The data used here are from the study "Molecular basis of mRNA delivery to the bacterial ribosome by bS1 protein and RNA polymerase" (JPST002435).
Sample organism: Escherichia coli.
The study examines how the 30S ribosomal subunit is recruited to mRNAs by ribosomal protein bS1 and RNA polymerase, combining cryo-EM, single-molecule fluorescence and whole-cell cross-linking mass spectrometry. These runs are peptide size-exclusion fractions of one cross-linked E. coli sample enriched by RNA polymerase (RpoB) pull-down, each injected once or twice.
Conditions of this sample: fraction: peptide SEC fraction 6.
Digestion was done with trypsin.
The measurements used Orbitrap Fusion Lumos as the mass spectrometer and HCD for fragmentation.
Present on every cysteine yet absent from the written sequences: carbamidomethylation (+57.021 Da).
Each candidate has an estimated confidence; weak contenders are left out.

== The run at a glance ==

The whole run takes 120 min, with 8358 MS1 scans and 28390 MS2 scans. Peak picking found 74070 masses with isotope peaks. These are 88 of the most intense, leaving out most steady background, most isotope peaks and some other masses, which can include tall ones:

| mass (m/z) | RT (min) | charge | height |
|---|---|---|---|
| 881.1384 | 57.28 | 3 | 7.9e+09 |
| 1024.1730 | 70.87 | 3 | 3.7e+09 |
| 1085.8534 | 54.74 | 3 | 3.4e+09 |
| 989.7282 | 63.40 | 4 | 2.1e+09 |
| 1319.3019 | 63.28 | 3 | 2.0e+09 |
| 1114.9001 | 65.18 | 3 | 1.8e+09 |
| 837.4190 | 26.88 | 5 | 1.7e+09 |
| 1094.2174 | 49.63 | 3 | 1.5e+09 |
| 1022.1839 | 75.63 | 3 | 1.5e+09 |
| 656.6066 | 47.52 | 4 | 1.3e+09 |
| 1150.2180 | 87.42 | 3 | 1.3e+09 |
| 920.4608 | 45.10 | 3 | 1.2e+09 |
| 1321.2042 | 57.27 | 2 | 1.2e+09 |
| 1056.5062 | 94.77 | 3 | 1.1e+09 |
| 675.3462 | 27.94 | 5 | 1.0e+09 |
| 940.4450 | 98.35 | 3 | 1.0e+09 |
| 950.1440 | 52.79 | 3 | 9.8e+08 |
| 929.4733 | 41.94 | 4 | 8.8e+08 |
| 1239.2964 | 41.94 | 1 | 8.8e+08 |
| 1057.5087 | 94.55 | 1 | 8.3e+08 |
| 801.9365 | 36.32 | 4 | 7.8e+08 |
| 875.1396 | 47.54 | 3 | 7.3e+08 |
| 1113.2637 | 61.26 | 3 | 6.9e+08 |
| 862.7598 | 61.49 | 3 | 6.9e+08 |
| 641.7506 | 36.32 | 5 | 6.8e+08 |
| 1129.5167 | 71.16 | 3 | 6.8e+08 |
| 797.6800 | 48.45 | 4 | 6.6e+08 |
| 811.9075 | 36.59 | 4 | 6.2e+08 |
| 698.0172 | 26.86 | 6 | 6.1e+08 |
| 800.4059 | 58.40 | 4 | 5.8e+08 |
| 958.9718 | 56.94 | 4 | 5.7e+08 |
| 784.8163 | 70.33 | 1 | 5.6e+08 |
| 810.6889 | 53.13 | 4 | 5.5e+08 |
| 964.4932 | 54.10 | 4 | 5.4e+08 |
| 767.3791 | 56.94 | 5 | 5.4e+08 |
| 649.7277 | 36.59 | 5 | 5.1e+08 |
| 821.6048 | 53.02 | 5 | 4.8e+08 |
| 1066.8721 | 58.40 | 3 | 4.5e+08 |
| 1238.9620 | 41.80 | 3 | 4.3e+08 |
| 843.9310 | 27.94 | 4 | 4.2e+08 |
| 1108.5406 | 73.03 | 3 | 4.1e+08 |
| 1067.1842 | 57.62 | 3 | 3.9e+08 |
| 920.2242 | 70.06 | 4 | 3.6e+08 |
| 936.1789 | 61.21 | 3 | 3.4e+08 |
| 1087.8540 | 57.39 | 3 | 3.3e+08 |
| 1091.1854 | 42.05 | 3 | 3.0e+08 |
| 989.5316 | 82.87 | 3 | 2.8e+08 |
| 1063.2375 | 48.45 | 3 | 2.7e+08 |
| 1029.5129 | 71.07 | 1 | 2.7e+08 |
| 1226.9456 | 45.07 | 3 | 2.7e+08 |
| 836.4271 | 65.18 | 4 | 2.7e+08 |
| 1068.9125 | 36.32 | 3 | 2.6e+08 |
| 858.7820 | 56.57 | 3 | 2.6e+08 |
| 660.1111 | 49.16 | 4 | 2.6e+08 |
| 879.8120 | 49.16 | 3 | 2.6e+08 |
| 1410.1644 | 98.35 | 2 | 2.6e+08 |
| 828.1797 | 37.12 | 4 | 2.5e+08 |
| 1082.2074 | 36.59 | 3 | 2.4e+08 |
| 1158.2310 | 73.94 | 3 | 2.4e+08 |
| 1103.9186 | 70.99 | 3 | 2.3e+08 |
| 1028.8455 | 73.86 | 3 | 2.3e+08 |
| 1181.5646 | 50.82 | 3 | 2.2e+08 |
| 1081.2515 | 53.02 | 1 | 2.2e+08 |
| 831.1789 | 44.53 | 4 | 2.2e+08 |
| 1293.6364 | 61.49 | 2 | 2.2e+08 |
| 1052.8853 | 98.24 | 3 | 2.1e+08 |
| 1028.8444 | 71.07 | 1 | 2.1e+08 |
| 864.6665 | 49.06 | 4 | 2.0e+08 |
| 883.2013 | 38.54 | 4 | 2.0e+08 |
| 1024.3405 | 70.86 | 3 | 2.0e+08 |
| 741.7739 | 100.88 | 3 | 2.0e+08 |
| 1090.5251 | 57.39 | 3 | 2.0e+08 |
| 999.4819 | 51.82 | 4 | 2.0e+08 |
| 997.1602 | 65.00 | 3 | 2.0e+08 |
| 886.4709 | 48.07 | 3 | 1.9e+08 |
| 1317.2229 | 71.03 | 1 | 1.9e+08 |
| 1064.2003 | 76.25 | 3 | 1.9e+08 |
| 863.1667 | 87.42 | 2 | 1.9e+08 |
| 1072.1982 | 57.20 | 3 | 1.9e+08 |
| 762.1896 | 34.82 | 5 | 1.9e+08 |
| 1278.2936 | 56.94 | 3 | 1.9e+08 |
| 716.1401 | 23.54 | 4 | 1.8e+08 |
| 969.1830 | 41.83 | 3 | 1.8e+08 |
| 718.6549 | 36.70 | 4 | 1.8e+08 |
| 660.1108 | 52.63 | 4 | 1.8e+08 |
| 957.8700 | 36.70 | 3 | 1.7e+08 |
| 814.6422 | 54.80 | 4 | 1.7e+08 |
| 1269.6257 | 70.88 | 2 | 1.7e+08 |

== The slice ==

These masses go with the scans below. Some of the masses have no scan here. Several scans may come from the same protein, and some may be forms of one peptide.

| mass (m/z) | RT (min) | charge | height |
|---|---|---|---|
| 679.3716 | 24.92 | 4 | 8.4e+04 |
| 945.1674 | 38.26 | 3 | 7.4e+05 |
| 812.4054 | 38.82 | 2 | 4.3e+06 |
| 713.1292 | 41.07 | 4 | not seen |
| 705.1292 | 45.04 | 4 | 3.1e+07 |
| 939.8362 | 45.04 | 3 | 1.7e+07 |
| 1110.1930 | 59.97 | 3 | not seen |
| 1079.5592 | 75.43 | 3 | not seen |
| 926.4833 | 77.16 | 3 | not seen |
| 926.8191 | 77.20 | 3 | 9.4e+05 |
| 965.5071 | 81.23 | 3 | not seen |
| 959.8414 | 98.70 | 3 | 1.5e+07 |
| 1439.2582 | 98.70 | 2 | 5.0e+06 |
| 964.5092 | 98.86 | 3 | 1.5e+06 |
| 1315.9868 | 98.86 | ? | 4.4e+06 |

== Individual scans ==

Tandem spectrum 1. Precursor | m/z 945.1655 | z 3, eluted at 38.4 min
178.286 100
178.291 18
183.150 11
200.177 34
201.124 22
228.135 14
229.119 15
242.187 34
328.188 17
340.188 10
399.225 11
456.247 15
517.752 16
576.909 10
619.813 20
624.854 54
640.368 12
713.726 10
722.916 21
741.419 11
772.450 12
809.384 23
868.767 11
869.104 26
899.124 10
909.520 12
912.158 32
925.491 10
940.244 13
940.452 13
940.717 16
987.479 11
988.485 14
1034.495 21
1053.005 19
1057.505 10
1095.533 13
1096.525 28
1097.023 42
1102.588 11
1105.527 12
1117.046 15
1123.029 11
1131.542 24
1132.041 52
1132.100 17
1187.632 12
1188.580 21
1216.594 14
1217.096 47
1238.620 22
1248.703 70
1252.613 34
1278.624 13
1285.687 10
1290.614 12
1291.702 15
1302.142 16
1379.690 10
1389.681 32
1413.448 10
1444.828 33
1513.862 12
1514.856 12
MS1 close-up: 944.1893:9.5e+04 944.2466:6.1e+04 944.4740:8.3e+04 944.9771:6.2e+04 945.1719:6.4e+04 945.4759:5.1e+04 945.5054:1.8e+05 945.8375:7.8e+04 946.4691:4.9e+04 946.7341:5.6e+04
Peptide candidates:
* LKAEEGIWM(+15.99)TDVPVPELGHNDLLIK (strong)
Fragment ions:
178.286 100 [none]
178.291 18 [none]
183.150 11 [none]
200.177 34 [none]
201.124 22 [none]
228.135 14 [none]
229.119 15 [none]
242.187 34 [b2]
328.188 17 [none]
340.188 10 [internal PEL]
399.225 11 [none]
456.247 15 [internal NDLL]
517.752 16 [none]
576.909 10 [none]
619.813 20 [none]
624.854 54 [y11²⁺]
640.368 12 [none]
713.726 10 [none]
722.916 21 [y13²⁺]
741.419 11 [b7]
772.450 12 [y14²⁺]
809.384 23 [none]
868.767 11 [none]
869.104 26 [none]
899.124 10 [none]
909.520 12 [y8]
912.158 32 [none]
925.491 10 [none]
940.244 13 [none]
940.452 13 [none]
940.717 16 [none]
987.479 11 [none]
988.485 14 [none]
1034.495 21 [none]
1053.005 19 [none]
1057.505 10 [b9-NH3]
1095.533 13 [none]
1096.525 28 [none]
1097.023 42 [none]
1102.588 11 [none]
1105.527 12 [none]
1117.046 15 [none]
1123.029 11 [none]
1131.542 24 [none]
1132.041 52 [none]
1132.100 17 [y20²⁺]
1187.632 12 [none]
1188.580 21 [none]
1216.594 14 [none]
1217.096 47 [none]
1238.620 22 [none]
1248.703 70 [y11]
1252.613 34 [none]
1278.624 13 [none]
1285.687 10 [none]
1290.614 12 [b11]
1291.702 15 [none]
1302.142 16 [none]
1379.690 10 [none]
1389.681 32 [b12]
1413.448 10 [none]
1444.828 33 [y13]
1513.862 12 [none]
1514.856 12 [none]

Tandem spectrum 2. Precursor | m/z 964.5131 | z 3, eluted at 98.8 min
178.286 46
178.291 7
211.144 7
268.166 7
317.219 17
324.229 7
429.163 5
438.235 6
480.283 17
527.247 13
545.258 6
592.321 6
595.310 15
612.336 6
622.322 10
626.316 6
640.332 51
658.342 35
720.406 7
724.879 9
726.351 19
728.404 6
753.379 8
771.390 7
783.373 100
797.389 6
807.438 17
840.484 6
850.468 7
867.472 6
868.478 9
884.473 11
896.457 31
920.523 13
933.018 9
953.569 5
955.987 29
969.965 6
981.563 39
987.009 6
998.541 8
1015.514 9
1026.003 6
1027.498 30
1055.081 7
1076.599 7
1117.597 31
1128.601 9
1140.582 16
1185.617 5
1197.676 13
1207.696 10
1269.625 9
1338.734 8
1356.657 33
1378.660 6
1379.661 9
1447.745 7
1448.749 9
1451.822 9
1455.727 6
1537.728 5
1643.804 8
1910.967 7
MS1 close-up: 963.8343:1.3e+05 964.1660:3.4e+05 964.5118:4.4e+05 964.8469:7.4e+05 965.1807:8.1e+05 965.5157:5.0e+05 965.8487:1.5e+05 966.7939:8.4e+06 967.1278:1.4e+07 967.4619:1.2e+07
Peptide candidates:
* AATE(+14.02)GTIPLIPGISTVSELMLGMDYGLK (moderate)
Fragment ions:
178.286 46 [none]
178.291 7 [none]
211.144 7 [internal IP]
268.166 7 [internal IPG]
317.219 17 [y3]
324.229 7 [internal IPL]
429.163 5 [none]
438.235 6 [none]
480.283 17 [y4]
527.247 13 [b6-H2O]
545.258 6 [b6]
592.321 6 [none]
595.310 15 [y5]
612.336 6 [none]
622.322 10 [none]
626.316 6 [y11-H2O²⁺]
640.332 51 [b7-H2O]
658.342 35 [b7]
720.406 7 [none]
724.879 9 [none]
726.351 19 [y6]
728.404 6 [none]
753.379 8 [none]
771.390 7 [none]
783.373 100 [y7]
797.389 6 [none]
807.438 17 [none]
840.484 6 [a9]
850.468 7 [b9-H2O]
867.472 6 [none]
868.478 9 [b9]
884.473 11 [none]
896.457 31 [y8]
920.523 13 [none]
933.018 9 [none]
953.569 5 [a10]
955.987 29 [y18²⁺]
969.965 6 [none]
981.563 39 [b10]
987.009 6 [none]
998.541 8 [none]
1015.514 9 [none]
1026.003 6 [none]
1027.498 30 [y9]
1055.081 7 [none]
1076.599 7 [none]
1117.597 31 [y21²⁺]
1128.601 9 [none]
1140.582 16 [y10]
1185.617 5 [none]
1197.676 13 [none]
1207.696 10 [none]
1269.625 9 [y11]
1338.734 8 [none]
1356.657 33 [y12]
1378.660 6 [none]
1379.661 9 [none]
1447.745 7 [none]
1448.749 9 [none]
1451.822 9 [none]
1455.727 6 [y13]
1537.728 5 [none]
1643.804 8 [y15]
1910.967 7 [y18]

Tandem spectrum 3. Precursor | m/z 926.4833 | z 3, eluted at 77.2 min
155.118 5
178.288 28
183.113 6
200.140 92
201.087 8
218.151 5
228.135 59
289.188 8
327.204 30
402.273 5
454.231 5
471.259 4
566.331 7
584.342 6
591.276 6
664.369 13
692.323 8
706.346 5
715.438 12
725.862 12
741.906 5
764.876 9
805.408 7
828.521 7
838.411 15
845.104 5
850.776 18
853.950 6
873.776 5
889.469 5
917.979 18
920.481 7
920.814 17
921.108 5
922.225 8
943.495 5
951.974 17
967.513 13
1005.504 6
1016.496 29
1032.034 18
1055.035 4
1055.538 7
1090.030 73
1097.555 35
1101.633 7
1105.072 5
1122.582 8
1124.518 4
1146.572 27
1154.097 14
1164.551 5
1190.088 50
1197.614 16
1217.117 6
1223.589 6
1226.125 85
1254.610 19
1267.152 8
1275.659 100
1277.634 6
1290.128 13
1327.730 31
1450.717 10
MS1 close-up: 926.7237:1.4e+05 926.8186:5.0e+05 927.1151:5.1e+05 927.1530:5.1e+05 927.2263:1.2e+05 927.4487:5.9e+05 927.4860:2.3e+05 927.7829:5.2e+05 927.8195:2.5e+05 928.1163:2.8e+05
Peptide candidates:
* NIVGSLMEVGAHNQPESWIAELLAAK (very strong)
Fragment ions:
155.118 5 [none]
178.288 28 [none]
183.113 6 [none]
200.140 92 [a2]
201.087 8 [internal AE]
218.151 5 [y2]
228.135 59 [b2]
289.188 8 [y3]
327.204 30 [b3]
402.273 5 [y4]
454.231 5 [b5-NH3]
471.259 4 [b5]
566.331 7 [b6-H2O]
584.342 6 [b6]
591.276 6 [none]
664.369 13 [y12²⁺]
692.323 8 [none]
706.346 5 [none]
715.438 12 [y7]
725.862 12 [b14²⁺]
741.906 5 [none]
764.876 9 [none]
805.408 7 [none]
828.521 7 [y8]
838.411 15 [none]
845.104 5 [none]
850.776 18 [y24³⁺]
853.950 6 [y15²⁺]
873.776 5 [none]
889.469 5 [y16²⁺]
917.979 18 [y17²⁺]
920.481 7 [precursor-H2O³⁺]
920.814 17 [precursor-NH3³⁺]
921.108 5 [none]
922.225 8 [none]
943.495 5 [b9]
951.974 17 [none]
967.513 13 [y18²⁺]
1005.504 6 [none]
1016.496 29 [none]
1032.034 18 [y19²⁺]
1055.035 4 [none]
1055.538 7 [none]
1090.030 73 [none]
1097.555 35 [y20²⁺]
1101.633 7 [y10]
1105.072 5 [none]
1122.582 8 [none]
1124.518 4 [none]
1146.572 27 [none]
1154.097 14 [y21²⁺]
1164.551 5 [none]
1190.088 50 [none]
1197.614 16 [y22²⁺]
1217.117 6 [y23-H2O²⁺]
1223.589 6 [none]
1226.125 85 [y23²⁺]
1254.610 19 [none]
1267.152 8 [y24-NH3²⁺]
1275.659 100 [y24²⁺]
1277.634 6 [none]
1290.128 13 [none]
1327.730 31 [y12]
1450.717 10 [b14]

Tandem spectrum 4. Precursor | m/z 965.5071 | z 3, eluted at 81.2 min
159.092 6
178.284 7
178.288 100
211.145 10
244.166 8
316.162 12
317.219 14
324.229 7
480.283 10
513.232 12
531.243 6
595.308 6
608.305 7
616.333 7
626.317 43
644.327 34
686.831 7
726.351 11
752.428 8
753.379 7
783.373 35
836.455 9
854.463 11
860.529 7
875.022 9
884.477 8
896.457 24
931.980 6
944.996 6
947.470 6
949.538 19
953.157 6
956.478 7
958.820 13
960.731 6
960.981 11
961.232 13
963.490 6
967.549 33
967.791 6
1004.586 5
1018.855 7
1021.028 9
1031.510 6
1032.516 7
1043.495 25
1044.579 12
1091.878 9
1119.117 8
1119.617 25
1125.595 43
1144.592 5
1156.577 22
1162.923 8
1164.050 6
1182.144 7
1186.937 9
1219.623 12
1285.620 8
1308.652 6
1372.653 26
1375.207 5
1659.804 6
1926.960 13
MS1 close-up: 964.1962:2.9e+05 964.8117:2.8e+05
Peptide candidates:
* AATEGTIPLIPGISTVSELM(+15.99)LGMDYGLK picked at isotope +1 (very strong)
Fragment ions:
159.092 6 [none]
178.284 7 [none]
178.288 100 [none]
211.145 10 [internal IP]
244.166 8 [none]
316.162 12 [none]
317.219 14 [y3]
324.229 7 [internal IPL]
480.283 10 [y4]
513.232 12 [b6-H2O]
531.243 6 [b6]
595.308 6 [y5]
608.305 7 [none]
616.333 7 [a7]
626.317 43 [b7-H2O]
644.327 34 [b7]
686.831 7 [y12²⁺]
726.351 11 [y6]
752.428 8 [none]
753.379 7 [none]
783.373 35 [y7]
836.455 9 [b9-H2O]
854.463 11 [b9]
860.529 7 [none]
875.022 9 [none]
884.477 8 [none]
896.457 24 [y8]
931.980 6 [none]
944.996 6 [none]
947.470 6 [none]
949.538 19 [b10-H2O]
953.157 6 [none]
956.478 7 [none]
958.820 13 [none]
960.731 6 [none]
960.981 11 [none]
961.232 13 [none]
963.490 6 [none]
967.549 33 [b10]
967.791 6 [none]
1004.586 5 [none]
1018.855 7 [none]
1021.028 9 [none]
1031.510 6 [none]
1032.516 7 [none]
1043.495 25 [y9]
1044.579 12 [none]
1091.878 9 [none]
1119.117 8 [none]
1119.617 25 [none]
1125.595 43 [y21²⁺]
1144.592 5 [none]
1156.577 22 [y10]
1162.923 8 [none]
1164.050 6 [none]
1182.144 7 [y22²⁺]
1186.937 9 [none]
1219.623 12 [none]
1285.620 8 [y11]
1308.652 6 [y12-CH4SO]
1372.653 26 [y12]
1375.207 5 [none]
1659.804 6 [y15]
1926.960 13 [y18]

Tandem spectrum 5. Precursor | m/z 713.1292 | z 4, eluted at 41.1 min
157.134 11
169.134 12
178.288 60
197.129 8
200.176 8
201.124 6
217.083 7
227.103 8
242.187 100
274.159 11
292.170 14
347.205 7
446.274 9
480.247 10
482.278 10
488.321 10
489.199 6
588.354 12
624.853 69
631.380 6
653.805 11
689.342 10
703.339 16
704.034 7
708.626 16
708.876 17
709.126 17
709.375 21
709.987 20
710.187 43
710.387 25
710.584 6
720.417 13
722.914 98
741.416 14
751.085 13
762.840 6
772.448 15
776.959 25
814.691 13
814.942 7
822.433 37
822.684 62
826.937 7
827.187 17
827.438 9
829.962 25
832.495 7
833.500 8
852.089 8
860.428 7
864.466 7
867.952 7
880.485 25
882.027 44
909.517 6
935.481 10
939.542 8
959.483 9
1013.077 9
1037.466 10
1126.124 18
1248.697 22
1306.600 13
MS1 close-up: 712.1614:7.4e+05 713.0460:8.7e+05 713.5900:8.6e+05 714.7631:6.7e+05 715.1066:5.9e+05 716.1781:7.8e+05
Peptide candidates:
* LKAEEGIW(+31.99)MTDVPVPELGHNDLLIK (weak)
Fragment ions:
157.134 11 [none]
169.134 12 [internal VP-CO]
178.288 60 [none]
197.129 8 [internal VP]
200.176 8 [none]
201.124 6 [none]
217.083 7 [internal TD]
227.103 8 [internal PE]
242.187 100 [b2]
274.159 11 [none]
292.170 14 [none]
347.205 7 [none]
446.274 9 [none]
480.247 10 [b8²⁺]
482.278 10 [y13³⁺]
488.321 10 [none]
489.199 6 [none]
588.354 12 [none]
624.853 69 [y11²⁺]
631.380 6 [none]
653.805 11 [b11²⁺]
689.342 10 [none]
703.339 16 [b12²⁺]
704.034 7 [none]
708.626 16 [precursor-H2O⁴⁺]
708.876 17 [precursor-NH3⁴⁺]
709.126 17 [precursor-NH3⁴⁺ M+1]
709.375 21 [precursor-NH3⁴⁺ M+2]
709.987 20 [none]
710.187 43 [none]
710.387 25 [none]
710.584 6 [none]
720.417 13 [none]
722.914 98 [y13²⁺]
741.416 14 [b7]
751.085 13 [none]
762.840 6 [none]
772.448 15 [y14²⁺]
776.959 25 [none]
814.691 13 [none]
814.942 7 [none]
822.433 37 [none]
822.684 62 [none]
826.937 7 [none]
827.187 17 [none]
827.438 9 [none]
829.962 25 [y15²⁺]
832.495 7 [none]
833.500 8 [none]
852.089 8 [none]
860.428 7 [none]
864.466 7 [none]
867.952 7 [none]
880.485 25 [y16²⁺]
882.027 44 [none]
909.517 6 [y8]
935.481 10 [none]
939.542 8 [none]
959.483 9 [b8]
1013.077 9 [none]
1037.466 10 [none]
1126.124 18 [none]
1248.697 22 [y11]
1306.600 13 [b11]

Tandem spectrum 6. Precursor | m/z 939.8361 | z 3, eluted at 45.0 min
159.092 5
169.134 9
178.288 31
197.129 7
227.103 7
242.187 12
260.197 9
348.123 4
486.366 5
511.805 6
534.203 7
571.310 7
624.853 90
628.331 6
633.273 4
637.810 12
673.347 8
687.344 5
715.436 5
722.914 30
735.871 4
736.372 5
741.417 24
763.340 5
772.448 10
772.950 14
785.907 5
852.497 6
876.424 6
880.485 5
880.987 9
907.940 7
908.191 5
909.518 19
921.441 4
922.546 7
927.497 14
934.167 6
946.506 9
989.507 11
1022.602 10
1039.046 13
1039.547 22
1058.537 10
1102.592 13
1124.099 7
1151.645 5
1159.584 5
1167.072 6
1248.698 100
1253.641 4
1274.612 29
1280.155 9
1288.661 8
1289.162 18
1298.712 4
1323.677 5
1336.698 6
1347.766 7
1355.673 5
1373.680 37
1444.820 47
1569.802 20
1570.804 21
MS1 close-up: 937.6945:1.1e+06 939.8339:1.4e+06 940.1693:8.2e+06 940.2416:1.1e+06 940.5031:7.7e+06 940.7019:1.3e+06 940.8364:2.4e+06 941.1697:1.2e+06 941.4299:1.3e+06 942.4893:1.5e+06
Relative to scan 1, the neutral mass is about 15.99 Da lighter. Shared peaks include that scan's b2, b7, y8, y11, y11²⁺, y13, y13²⁺ and y14²⁺. Shifted by that mass, divided by the ion's charge: that scan's b11 to 1274.61, b12 to 1373.68, y20²⁺ to 1124.10.
Peptide candidates:
* LKAEEGIWMTDVPVPELGHNDLLIK (very strong)
Fragment ions:
159.092 5 [immonium W]
169.134 9 [internal VP-CO]
178.288 31 [none]
197.129 7 [internal VP]
227.103 7 [internal PE]
242.187 12 [b2]
260.197 9 [y2]
348.123 4 [internal MTD]
486.366 5 [y4]
511.805 6 [y9²⁺]
534.203 7 [internal WMTD]
571.310 7 [b5]
624.853 90 [y11²⁺]
628.331 6 [b6]
633.273 4 [none]
637.810 12 [b11²⁺]
673.347 8 [none]
687.344 5 [b12²⁺]
715.436 5 [y6]
722.914 30 [y13²⁺]
735.871 4 [b13²⁺]
736.372 5 [b13²⁺ M+1]
741.417 24 [b7]
763.340 5 [none]
772.448 10 [y14²⁺]
772.950 14 [y14²⁺ M+1]
785.907 5 [none]
852.497 6 [y7]
876.424 6 [none]
880.485 5 [y16²⁺]
880.987 9 [y16²⁺ M+1]
907.940 7 [none]
908.191 5 [none]
909.518 19 [y8]
921.441 4 [none]
922.546 7 [none]
927.497 14 [b8]
934.167 6 [precursor-NH3³⁺]
946.506 9 [none]
989.507 11 [none]
1022.602 10 [y9]
1039.046 13 [y18²⁺]
1039.547 22 [y18²⁺ M+1]
1058.537 10 [b9]
1102.592 13 [none]
1124.099 7 [y20²⁺]
1151.645 5 [y10]
1159.584 5 [b10]
1167.072 6 [none]
1248.698 100 [y11]
1253.641 4 [none]
1274.612 29 [b11]
1280.155 9 [y23-NH3²⁺]
1288.661 8 [y23²⁺]
1289.162 18 [y23²⁺ M+1]
1298.712 4 [none]
1323.677 5 [none]
1336.698 6 [none]
1347.766 7 [y12]
1355.673 5 [b12-H2O]
1373.680 37 [b12]
1444.820 47 [y13]
1569.802 20 [b14]
1570.804 21 [b14 M+1]

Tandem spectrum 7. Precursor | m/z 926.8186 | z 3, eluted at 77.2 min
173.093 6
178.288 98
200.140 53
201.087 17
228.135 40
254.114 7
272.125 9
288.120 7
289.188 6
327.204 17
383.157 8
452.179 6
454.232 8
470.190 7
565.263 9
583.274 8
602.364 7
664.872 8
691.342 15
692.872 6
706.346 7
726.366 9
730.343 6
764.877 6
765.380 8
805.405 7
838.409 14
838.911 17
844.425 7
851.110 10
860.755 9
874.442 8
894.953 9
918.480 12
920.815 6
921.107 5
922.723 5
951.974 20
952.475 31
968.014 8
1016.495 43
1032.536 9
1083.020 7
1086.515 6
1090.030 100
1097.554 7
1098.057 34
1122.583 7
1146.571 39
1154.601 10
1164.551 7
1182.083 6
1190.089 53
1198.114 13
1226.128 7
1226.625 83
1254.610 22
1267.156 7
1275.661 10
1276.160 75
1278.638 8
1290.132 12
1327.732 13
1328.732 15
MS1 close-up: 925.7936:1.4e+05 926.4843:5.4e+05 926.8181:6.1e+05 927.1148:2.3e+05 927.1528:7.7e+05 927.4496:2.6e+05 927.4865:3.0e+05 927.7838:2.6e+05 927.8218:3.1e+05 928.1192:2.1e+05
Against scan 3, this peptide measures about 1.01 Da heavier. Recurring here: that scan's b2, b3, y3 and y12. Moved by the same mass, divided by the ion's charge: scan 3's b14²⁺ to 726.37, y17²⁺ to 918.48, y18²⁺ to 968.01, y19²⁺ to 1032.54, y20²⁺ to 1098.06.
Peptide candidates:
* NIVGSLMEVGAHN(+0.98)QPESWIAELLAAK (weak)
* NIVGSLMEVGAHNQ(+0.98)PESWIAELLAAK (very weak)
Same sequence; the site is what is uncertain.
Fragment ions (best match):
173.093 6 [none]
178.288 98 [none]
200.140 53 [a2]
201.087 17 [none]
228.135 40 [b2]
254.114 7 [none]
272.125 9 [none]
288.120 7 [none]
289.188 6 [y3]
327.204 17 [b3]
383.157 8 [none]
452.179 6 [none]
454.232 8 [b5-NH3]
470.190 7 [internal N(+0.98)QPE]
565.263 9 [none]
583.274 8 [none]
602.364 7 [none]
664.872 8 [none]
691.342 15 [none]
692.872 6 [none]
706.346 7 [none]
726.366 9 [b14²⁺]
730.343 6 [none]
764.877 6 [none]
765.380 8 [none]
805.405 7 [none]
838.409 14 [none]
838.911 17 [none]
844.425 7 [b8]
851.110 10 [y24³⁺]
860.755 9 [none]
874.442 8 [none]
894.953 9 [none]
918.480 12 [y17²⁺]
920.815 6 [precursor-H2O³⁺]
921.107 5 [none]
922.723 5 [none]
951.974 20 [none]
952.475 31 [none]
968.014 8 [y18²⁺]
1016.495 43 [none]
1032.536 9 [y19²⁺]
1083.020 7 [none]
1086.515 6 [none]
1090.030 100 [none]
1097.554 7 [none]
1098.057 34 [y20²⁺]
1122.583 7 [none]
1146.571 39 [none]
1154.601 10 [y21²⁺]
1164.551 7 [none]
1182.083 6 [none]
1190.089 53 [none]
1198.114 13 [y22²⁺]
1226.128 7 [none]
1226.625 83 [y23²⁺]
1254.610 22 [none]
1267.156 7 [y24-H2O²⁺]
1275.661 10 [none]
1276.160 75 [y24²⁺]
1278.638 8 [none]
1290.132 12 [none]
1327.732 13 [y12]
1328.732 15 [y12 M+1]

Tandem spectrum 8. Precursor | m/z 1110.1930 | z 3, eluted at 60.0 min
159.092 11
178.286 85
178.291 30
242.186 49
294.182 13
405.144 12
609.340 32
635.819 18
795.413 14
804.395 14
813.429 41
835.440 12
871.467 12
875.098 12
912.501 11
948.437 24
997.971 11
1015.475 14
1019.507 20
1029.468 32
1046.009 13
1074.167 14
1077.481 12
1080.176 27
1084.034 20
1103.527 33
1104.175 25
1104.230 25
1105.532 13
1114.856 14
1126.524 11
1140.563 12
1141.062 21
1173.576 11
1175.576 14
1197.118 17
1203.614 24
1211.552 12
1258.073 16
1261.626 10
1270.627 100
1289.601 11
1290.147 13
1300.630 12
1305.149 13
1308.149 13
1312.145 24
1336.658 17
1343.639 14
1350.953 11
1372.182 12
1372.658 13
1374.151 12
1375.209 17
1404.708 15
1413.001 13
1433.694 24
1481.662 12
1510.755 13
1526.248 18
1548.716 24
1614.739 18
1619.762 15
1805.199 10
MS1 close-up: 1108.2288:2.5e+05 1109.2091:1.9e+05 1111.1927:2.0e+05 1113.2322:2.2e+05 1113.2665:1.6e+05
Peptide candidates:
* CTKPGGYNLIVAAM(+15.99)DTADYPCTVGFPFAFK picked at isotope +1 (strong)
Fragment ions:
159.092 11 [none]
178.286 85 [none]
178.291 30 [none]
242.186 49 [none]
294.182 13 [y2]
405.144 12 [internal AAM(+15.99)D]
609.340 32 [y5]
635.819 18 [y11²⁺]
795.413 14 [none]
804.395 14 [none]
813.429 41 [y7]
835.440 12 [none]
871.467 12 [none]
875.098 12 [none]
912.501 11 [y8]
948.437 24 [none]
997.971 11 [none]
1015.475 14 [none]
1019.507 20 [none]
1029.468 32 [b19²⁺]
1046.009 13 [none]
1074.167 14 [none]
1077.481 12 [none]
1080.176 27 [none]
1084.034 20 [none]
1103.527 33 [none]
1104.175 25 [precursor-NH3³⁺]
1104.230 25 [none]
1105.532 13 [none]
1114.856 14 [none]
1126.524 11 [none]
1140.563 12 [none]
1141.062 21 [none]
1173.576 11 [y10]
1175.576 14 [none]
1197.118 17 [none]
1203.614 24 [b11]
1211.552 12 [none]
1258.073 16 [b23²⁺]
1261.626 10 [none]
1270.627 100 [y11]
1289.601 11 [none]
1290.147 13 [none]
1300.630 12 [none]
1305.149 13 [none]
1308.149 13 [none]
1312.145 24 [none]
1336.658 17 [none]
1343.639 14 [none]
1350.953 11 [none]
1372.182 12 [none]
1372.658 13 [none]
1374.151 12 [none]
1375.209 17 [none]
1404.708 15 [none]
1413.001 13 [none]
1433.694 24 [y12]
1481.662 12 [none]
1510.755 13 [none]
1526.248 18 [none]
1548.716 24 [y13]
1614.739 18 [none]
1619.762 15 [y14]
1805.199 10 [none]

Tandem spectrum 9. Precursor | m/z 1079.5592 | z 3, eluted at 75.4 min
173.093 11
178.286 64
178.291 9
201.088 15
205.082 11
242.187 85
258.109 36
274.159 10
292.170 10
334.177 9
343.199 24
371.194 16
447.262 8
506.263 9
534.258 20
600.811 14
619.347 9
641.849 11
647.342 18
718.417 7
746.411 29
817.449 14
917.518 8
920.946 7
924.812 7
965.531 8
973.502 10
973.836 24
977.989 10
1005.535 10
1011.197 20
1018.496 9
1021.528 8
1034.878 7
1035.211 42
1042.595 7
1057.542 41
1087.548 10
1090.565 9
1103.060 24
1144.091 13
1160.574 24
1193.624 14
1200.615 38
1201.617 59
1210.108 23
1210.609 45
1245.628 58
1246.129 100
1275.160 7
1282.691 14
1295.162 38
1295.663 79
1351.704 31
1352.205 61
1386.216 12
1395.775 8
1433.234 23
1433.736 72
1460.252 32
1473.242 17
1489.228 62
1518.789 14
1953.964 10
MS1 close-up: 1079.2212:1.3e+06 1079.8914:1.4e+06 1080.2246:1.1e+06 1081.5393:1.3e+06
Peptide candidates:
* AEGLYLVAVDYPDRYDLPKPPMGPLFLAD picked at isotope +1 (very strong)
Fragment ions:
173.093 11 [a2]
178.286 64 [none]
178.291 9 [none]
201.088 15 [b2]
205.082 11 [y2]
242.187 85 [none]
258.109 36 [b3]
274.159 10 [none]
292.170 10 [none]
334.177 9 [internal GLY]
343.199 24 [a4]
371.194 16 [b4]
447.262 8 [internal GLYL]
506.263 9 [a5]
534.258 20 [b5]
600.811 14 [none]
619.347 9 [a6]
641.849 11 [y12²⁺]
647.342 18 [b6]
718.417 7 [a7]
746.411 29 [b7]
817.449 14 [b8]
917.518 8 [none]
920.946 7 [b16²⁺]
924.812 7 [none]
965.531 8 [none]
973.502 10 [none]
973.836 24 [none]
977.989 10 [none]
1005.535 10 [none]
1011.197 20 [none]
1018.496 9 [none]
1021.528 8 [y18²⁺]
1034.878 7 [none]
1035.211 42 [none]
1042.595 7 [none]
1057.542 41 [y10]
1087.548 10 [none]
1090.565 9 [none]
1103.060 24 [y19²⁺]
1144.091 13 [none]
1160.574 24 [y20²⁺]
1193.624 14 [none]
1200.615 38 [none]
1201.617 59 [none]
1210.108 23 [y21²⁺]
1210.609 45 [y21²⁺ M+1]
1245.628 58 [y22²⁺]
1246.129 100 [y22²⁺ M+1]
1275.160 7 [none]
1282.691 14 [y12]
1295.162 38 [y23²⁺]
1295.663 79 [y23²⁺ M+1]
1351.704 31 [y24²⁺]
1352.205 61 [y24²⁺ M+1]
1386.216 12 [b25²⁺]
1395.775 8 [y13]
1433.234 23 [y25²⁺]
1433.736 72 [y25²⁺ M+1]
1460.252 32 [none]
1473.242 17 [none]
1489.228 62 [none]
1518.789 14 [none]
1953.964 10 [b17]

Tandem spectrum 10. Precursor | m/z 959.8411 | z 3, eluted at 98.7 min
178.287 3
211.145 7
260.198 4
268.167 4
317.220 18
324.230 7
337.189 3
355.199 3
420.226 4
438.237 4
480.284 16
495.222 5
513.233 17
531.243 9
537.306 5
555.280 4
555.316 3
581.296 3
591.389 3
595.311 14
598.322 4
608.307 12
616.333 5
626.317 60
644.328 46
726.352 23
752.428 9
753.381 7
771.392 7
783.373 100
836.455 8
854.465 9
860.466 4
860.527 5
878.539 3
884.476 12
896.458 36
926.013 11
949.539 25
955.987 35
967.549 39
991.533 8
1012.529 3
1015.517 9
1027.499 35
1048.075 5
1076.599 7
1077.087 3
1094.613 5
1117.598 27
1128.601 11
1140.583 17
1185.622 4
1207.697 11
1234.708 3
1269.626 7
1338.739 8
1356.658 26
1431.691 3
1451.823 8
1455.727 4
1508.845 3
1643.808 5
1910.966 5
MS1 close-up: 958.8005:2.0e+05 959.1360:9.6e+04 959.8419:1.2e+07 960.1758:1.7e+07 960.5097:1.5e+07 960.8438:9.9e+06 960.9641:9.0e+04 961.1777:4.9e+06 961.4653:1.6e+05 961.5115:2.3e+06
Peptide candidates:
* AATEGTIPLIPGISTVSELMLGMDYGLK (very strong)
Fragment ions:
178.287 3 [none]
211.145 7 [internal IP]
260.198 4 [y2]
268.167 4 [internal IPG]
317.220 18 [y3]
324.230 7 [internal IPL]
337.189 3 [none]
355.199 3 [internal PGIS]
420.226 4 [none]
438.237 4 [none]
480.284 16 [y4]
495.222 5 [none]
513.233 17 [b6-H2O]
531.243 9 [b6]
537.306 5 [none]
555.280 4 [none]
555.316 3 [internal PGISTV]
581.296 3 [none]
591.389 3 [internal PLIPGI]
595.311 14 [y5]
598.322 4 [none]
608.307 12 [none]
616.333 5 [a7]
626.317 60 [b7-H2O]
644.328 46 [b7]
726.352 23 [y6]
752.428 9 [none]
753.381 7 [none]
771.392 7 [none]
783.373 100 [y7]
836.455 8 [b9-H2O]
854.465 9 [b9]
860.466 4 [none]
860.527 5 [none]
878.539 3 [none]
884.476 12 [none]
896.458 36 [y8]
926.013 11 [none]
949.539 25 [b10-H2O]
955.987 35 [y18²⁺]
967.549 39 [b10]
991.533 8 [none]
1012.529 3 [y19²⁺]
1015.517 9 [none]
1027.499 35 [y9]
1048.075 5 [none]
1076.599 7 [none]
1077.087 3 [none]
1094.613 5 [none]
1117.598 27 [y21²⁺]
1128.601 11 [none]
1140.583 17 [y10]
1185.622 4 [none]
1207.697 11 [none]
1234.708 3 [b13]
1269.626 7 [y11]
1338.739 8 [none]
1356.658 26 [y12]
1431.691 3 [none]
1451.823 8 [none]
1455.727 4 [y13]
1508.845 3 [none]
1643.808 5 [y15]
1910.966 5 [y18]

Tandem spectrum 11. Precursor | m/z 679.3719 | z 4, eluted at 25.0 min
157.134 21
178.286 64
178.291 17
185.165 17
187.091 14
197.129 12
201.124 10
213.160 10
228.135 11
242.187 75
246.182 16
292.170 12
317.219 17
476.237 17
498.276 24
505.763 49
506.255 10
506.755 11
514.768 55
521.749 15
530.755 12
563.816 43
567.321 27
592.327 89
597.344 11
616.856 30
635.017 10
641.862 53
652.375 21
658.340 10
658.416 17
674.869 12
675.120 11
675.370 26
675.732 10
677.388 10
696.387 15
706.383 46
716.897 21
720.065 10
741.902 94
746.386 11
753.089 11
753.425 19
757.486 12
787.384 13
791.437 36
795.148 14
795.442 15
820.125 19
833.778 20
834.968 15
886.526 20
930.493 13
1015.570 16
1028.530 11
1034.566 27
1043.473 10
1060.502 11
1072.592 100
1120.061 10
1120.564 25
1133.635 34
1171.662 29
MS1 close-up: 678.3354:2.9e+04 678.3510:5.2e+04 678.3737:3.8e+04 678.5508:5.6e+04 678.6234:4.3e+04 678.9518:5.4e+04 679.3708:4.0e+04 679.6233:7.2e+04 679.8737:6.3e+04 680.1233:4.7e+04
Peptide candidates:
* TGVILGHEGIGVVAEVGPGVTSLKPGDR (strong)
Fragment ions:
157.134 21 [none]
178.286 64 [none]
178.291 17 [none]
185.165 17 [none]
187.091 14 [none]
197.129 12 [none]
201.124 10 [none]
213.160 10 [none]
228.135 11 [internal GIG]
242.187 75 [none]
246.182 16 [none]
292.170 12 [none]
317.219 17 [none]
476.237 17 [none]
498.276 24 [none]
505.763 49 [none]
506.255 10 [none]
506.755 11 [none]
514.768 55 [none]
521.749 15 [none]
530.755 12 [none]
563.816 43 [y11²⁺]
567.321 27 [b12²⁺]
592.327 89 [y12²⁺]
597.344 11 [none]
616.856 30 [b13²⁺]
635.017 10 [none]
641.862 53 [y13²⁺]
652.375 21 [b14²⁺]
658.340 10 [none]
658.416 17 [none]
674.869 12 [none]
675.120 11 [precursor-NH3⁴⁺]
675.370 26 [precursor-NH3⁴⁺ M+1]
675.732 10 [none]
677.388 10 [none]
696.387 15 [none]
706.383 46 [y14²⁺]
716.897 21 [b15²⁺]
720.065 10 [none]
741.902 94 [y15²⁺]
746.386 11 [none]
753.089 11 [none]
753.425 19 [none]
757.486 12 [none]
787.384 13 [none]
791.437 36 [y16²⁺]
795.148 14 [none]
795.442 15 [none]
820.125 19 [none]
833.778 20 [none]
834.968 15 [none]
886.526 20 [none]
930.493 13 [none]
1015.570 16 [none]
1028.530 11 [none]
1034.566 27 [b11]
1043.473 10 [none]
1060.502 11 [none]
1072.592 100 [none]
1120.061 10 [none]
1120.564 25 [none]
1133.635 34 [b12]
1171.662 29 [none]

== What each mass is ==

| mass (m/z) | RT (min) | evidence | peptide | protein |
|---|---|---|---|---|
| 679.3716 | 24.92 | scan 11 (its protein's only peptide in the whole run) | TGVILGHEGIGVVAEVGPGVTSLKPGDR | adhP (rests on one peptide) |
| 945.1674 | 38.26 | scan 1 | LKAEEGIWM(+15.99)TDVPVPELGHNDLLIK | tdh |
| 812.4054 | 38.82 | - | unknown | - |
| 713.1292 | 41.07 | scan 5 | LKAEEGIW(+31.99)MTDVPVPELGHNDLLIK (only a guess) | tdh, if the peptide is right |
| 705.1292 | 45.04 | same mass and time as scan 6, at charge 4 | LKAEEGIWMTDVPVPELGHNDLLIK | tdh |
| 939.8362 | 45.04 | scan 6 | LKAEEGIWMTDVPVPELGHNDLLIK | tdh |
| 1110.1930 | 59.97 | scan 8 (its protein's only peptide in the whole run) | CTKPGGYNLIVAAM(+15.99)DTADYPCTVGFPFAFK picked at isotope +1 | tehB (rests on one peptide) |
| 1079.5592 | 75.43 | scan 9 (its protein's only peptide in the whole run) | AEGLYLVAVDYPDRYDLPKPPMGPLFLAD picked at isotope +1 | truA (rests on one peptide) |
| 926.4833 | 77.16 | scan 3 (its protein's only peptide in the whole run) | NIVGSLMEVGAHNQPESWIAELLAAK | truA (rests on one peptide) |
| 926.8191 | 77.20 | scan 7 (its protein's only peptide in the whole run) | NIVGSLMEVGAHN(+0.98)QPESWIAELLAAK (uncertain) | truA, if the peptide is right (rests on one peptide) |
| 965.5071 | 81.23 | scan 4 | AATEGTIPLIPGISTVSELM(+15.99)LGMDYGLK picked at isotope +1 | eda |
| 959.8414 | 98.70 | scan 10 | AATEGTIPLIPGISTVSELMLGMDYGLK | eda |
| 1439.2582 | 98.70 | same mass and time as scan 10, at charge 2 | AATEGTIPLIPGISTVSELMLGMDYGLK | eda |
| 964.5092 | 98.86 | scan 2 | AATE(+14.02)GTIPLIPGISTVSELMLGMDYGLK (uncertain) | eda, if the peptide is right |
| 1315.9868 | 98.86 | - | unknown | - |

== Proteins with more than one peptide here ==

- Scans 3 and 9: 2 peptides of tRNA pseudouridine synthase A (truA, P07649). These scans cover residues 206-231 and 242-270 of its 270 residues. Scan 7 may belong here too.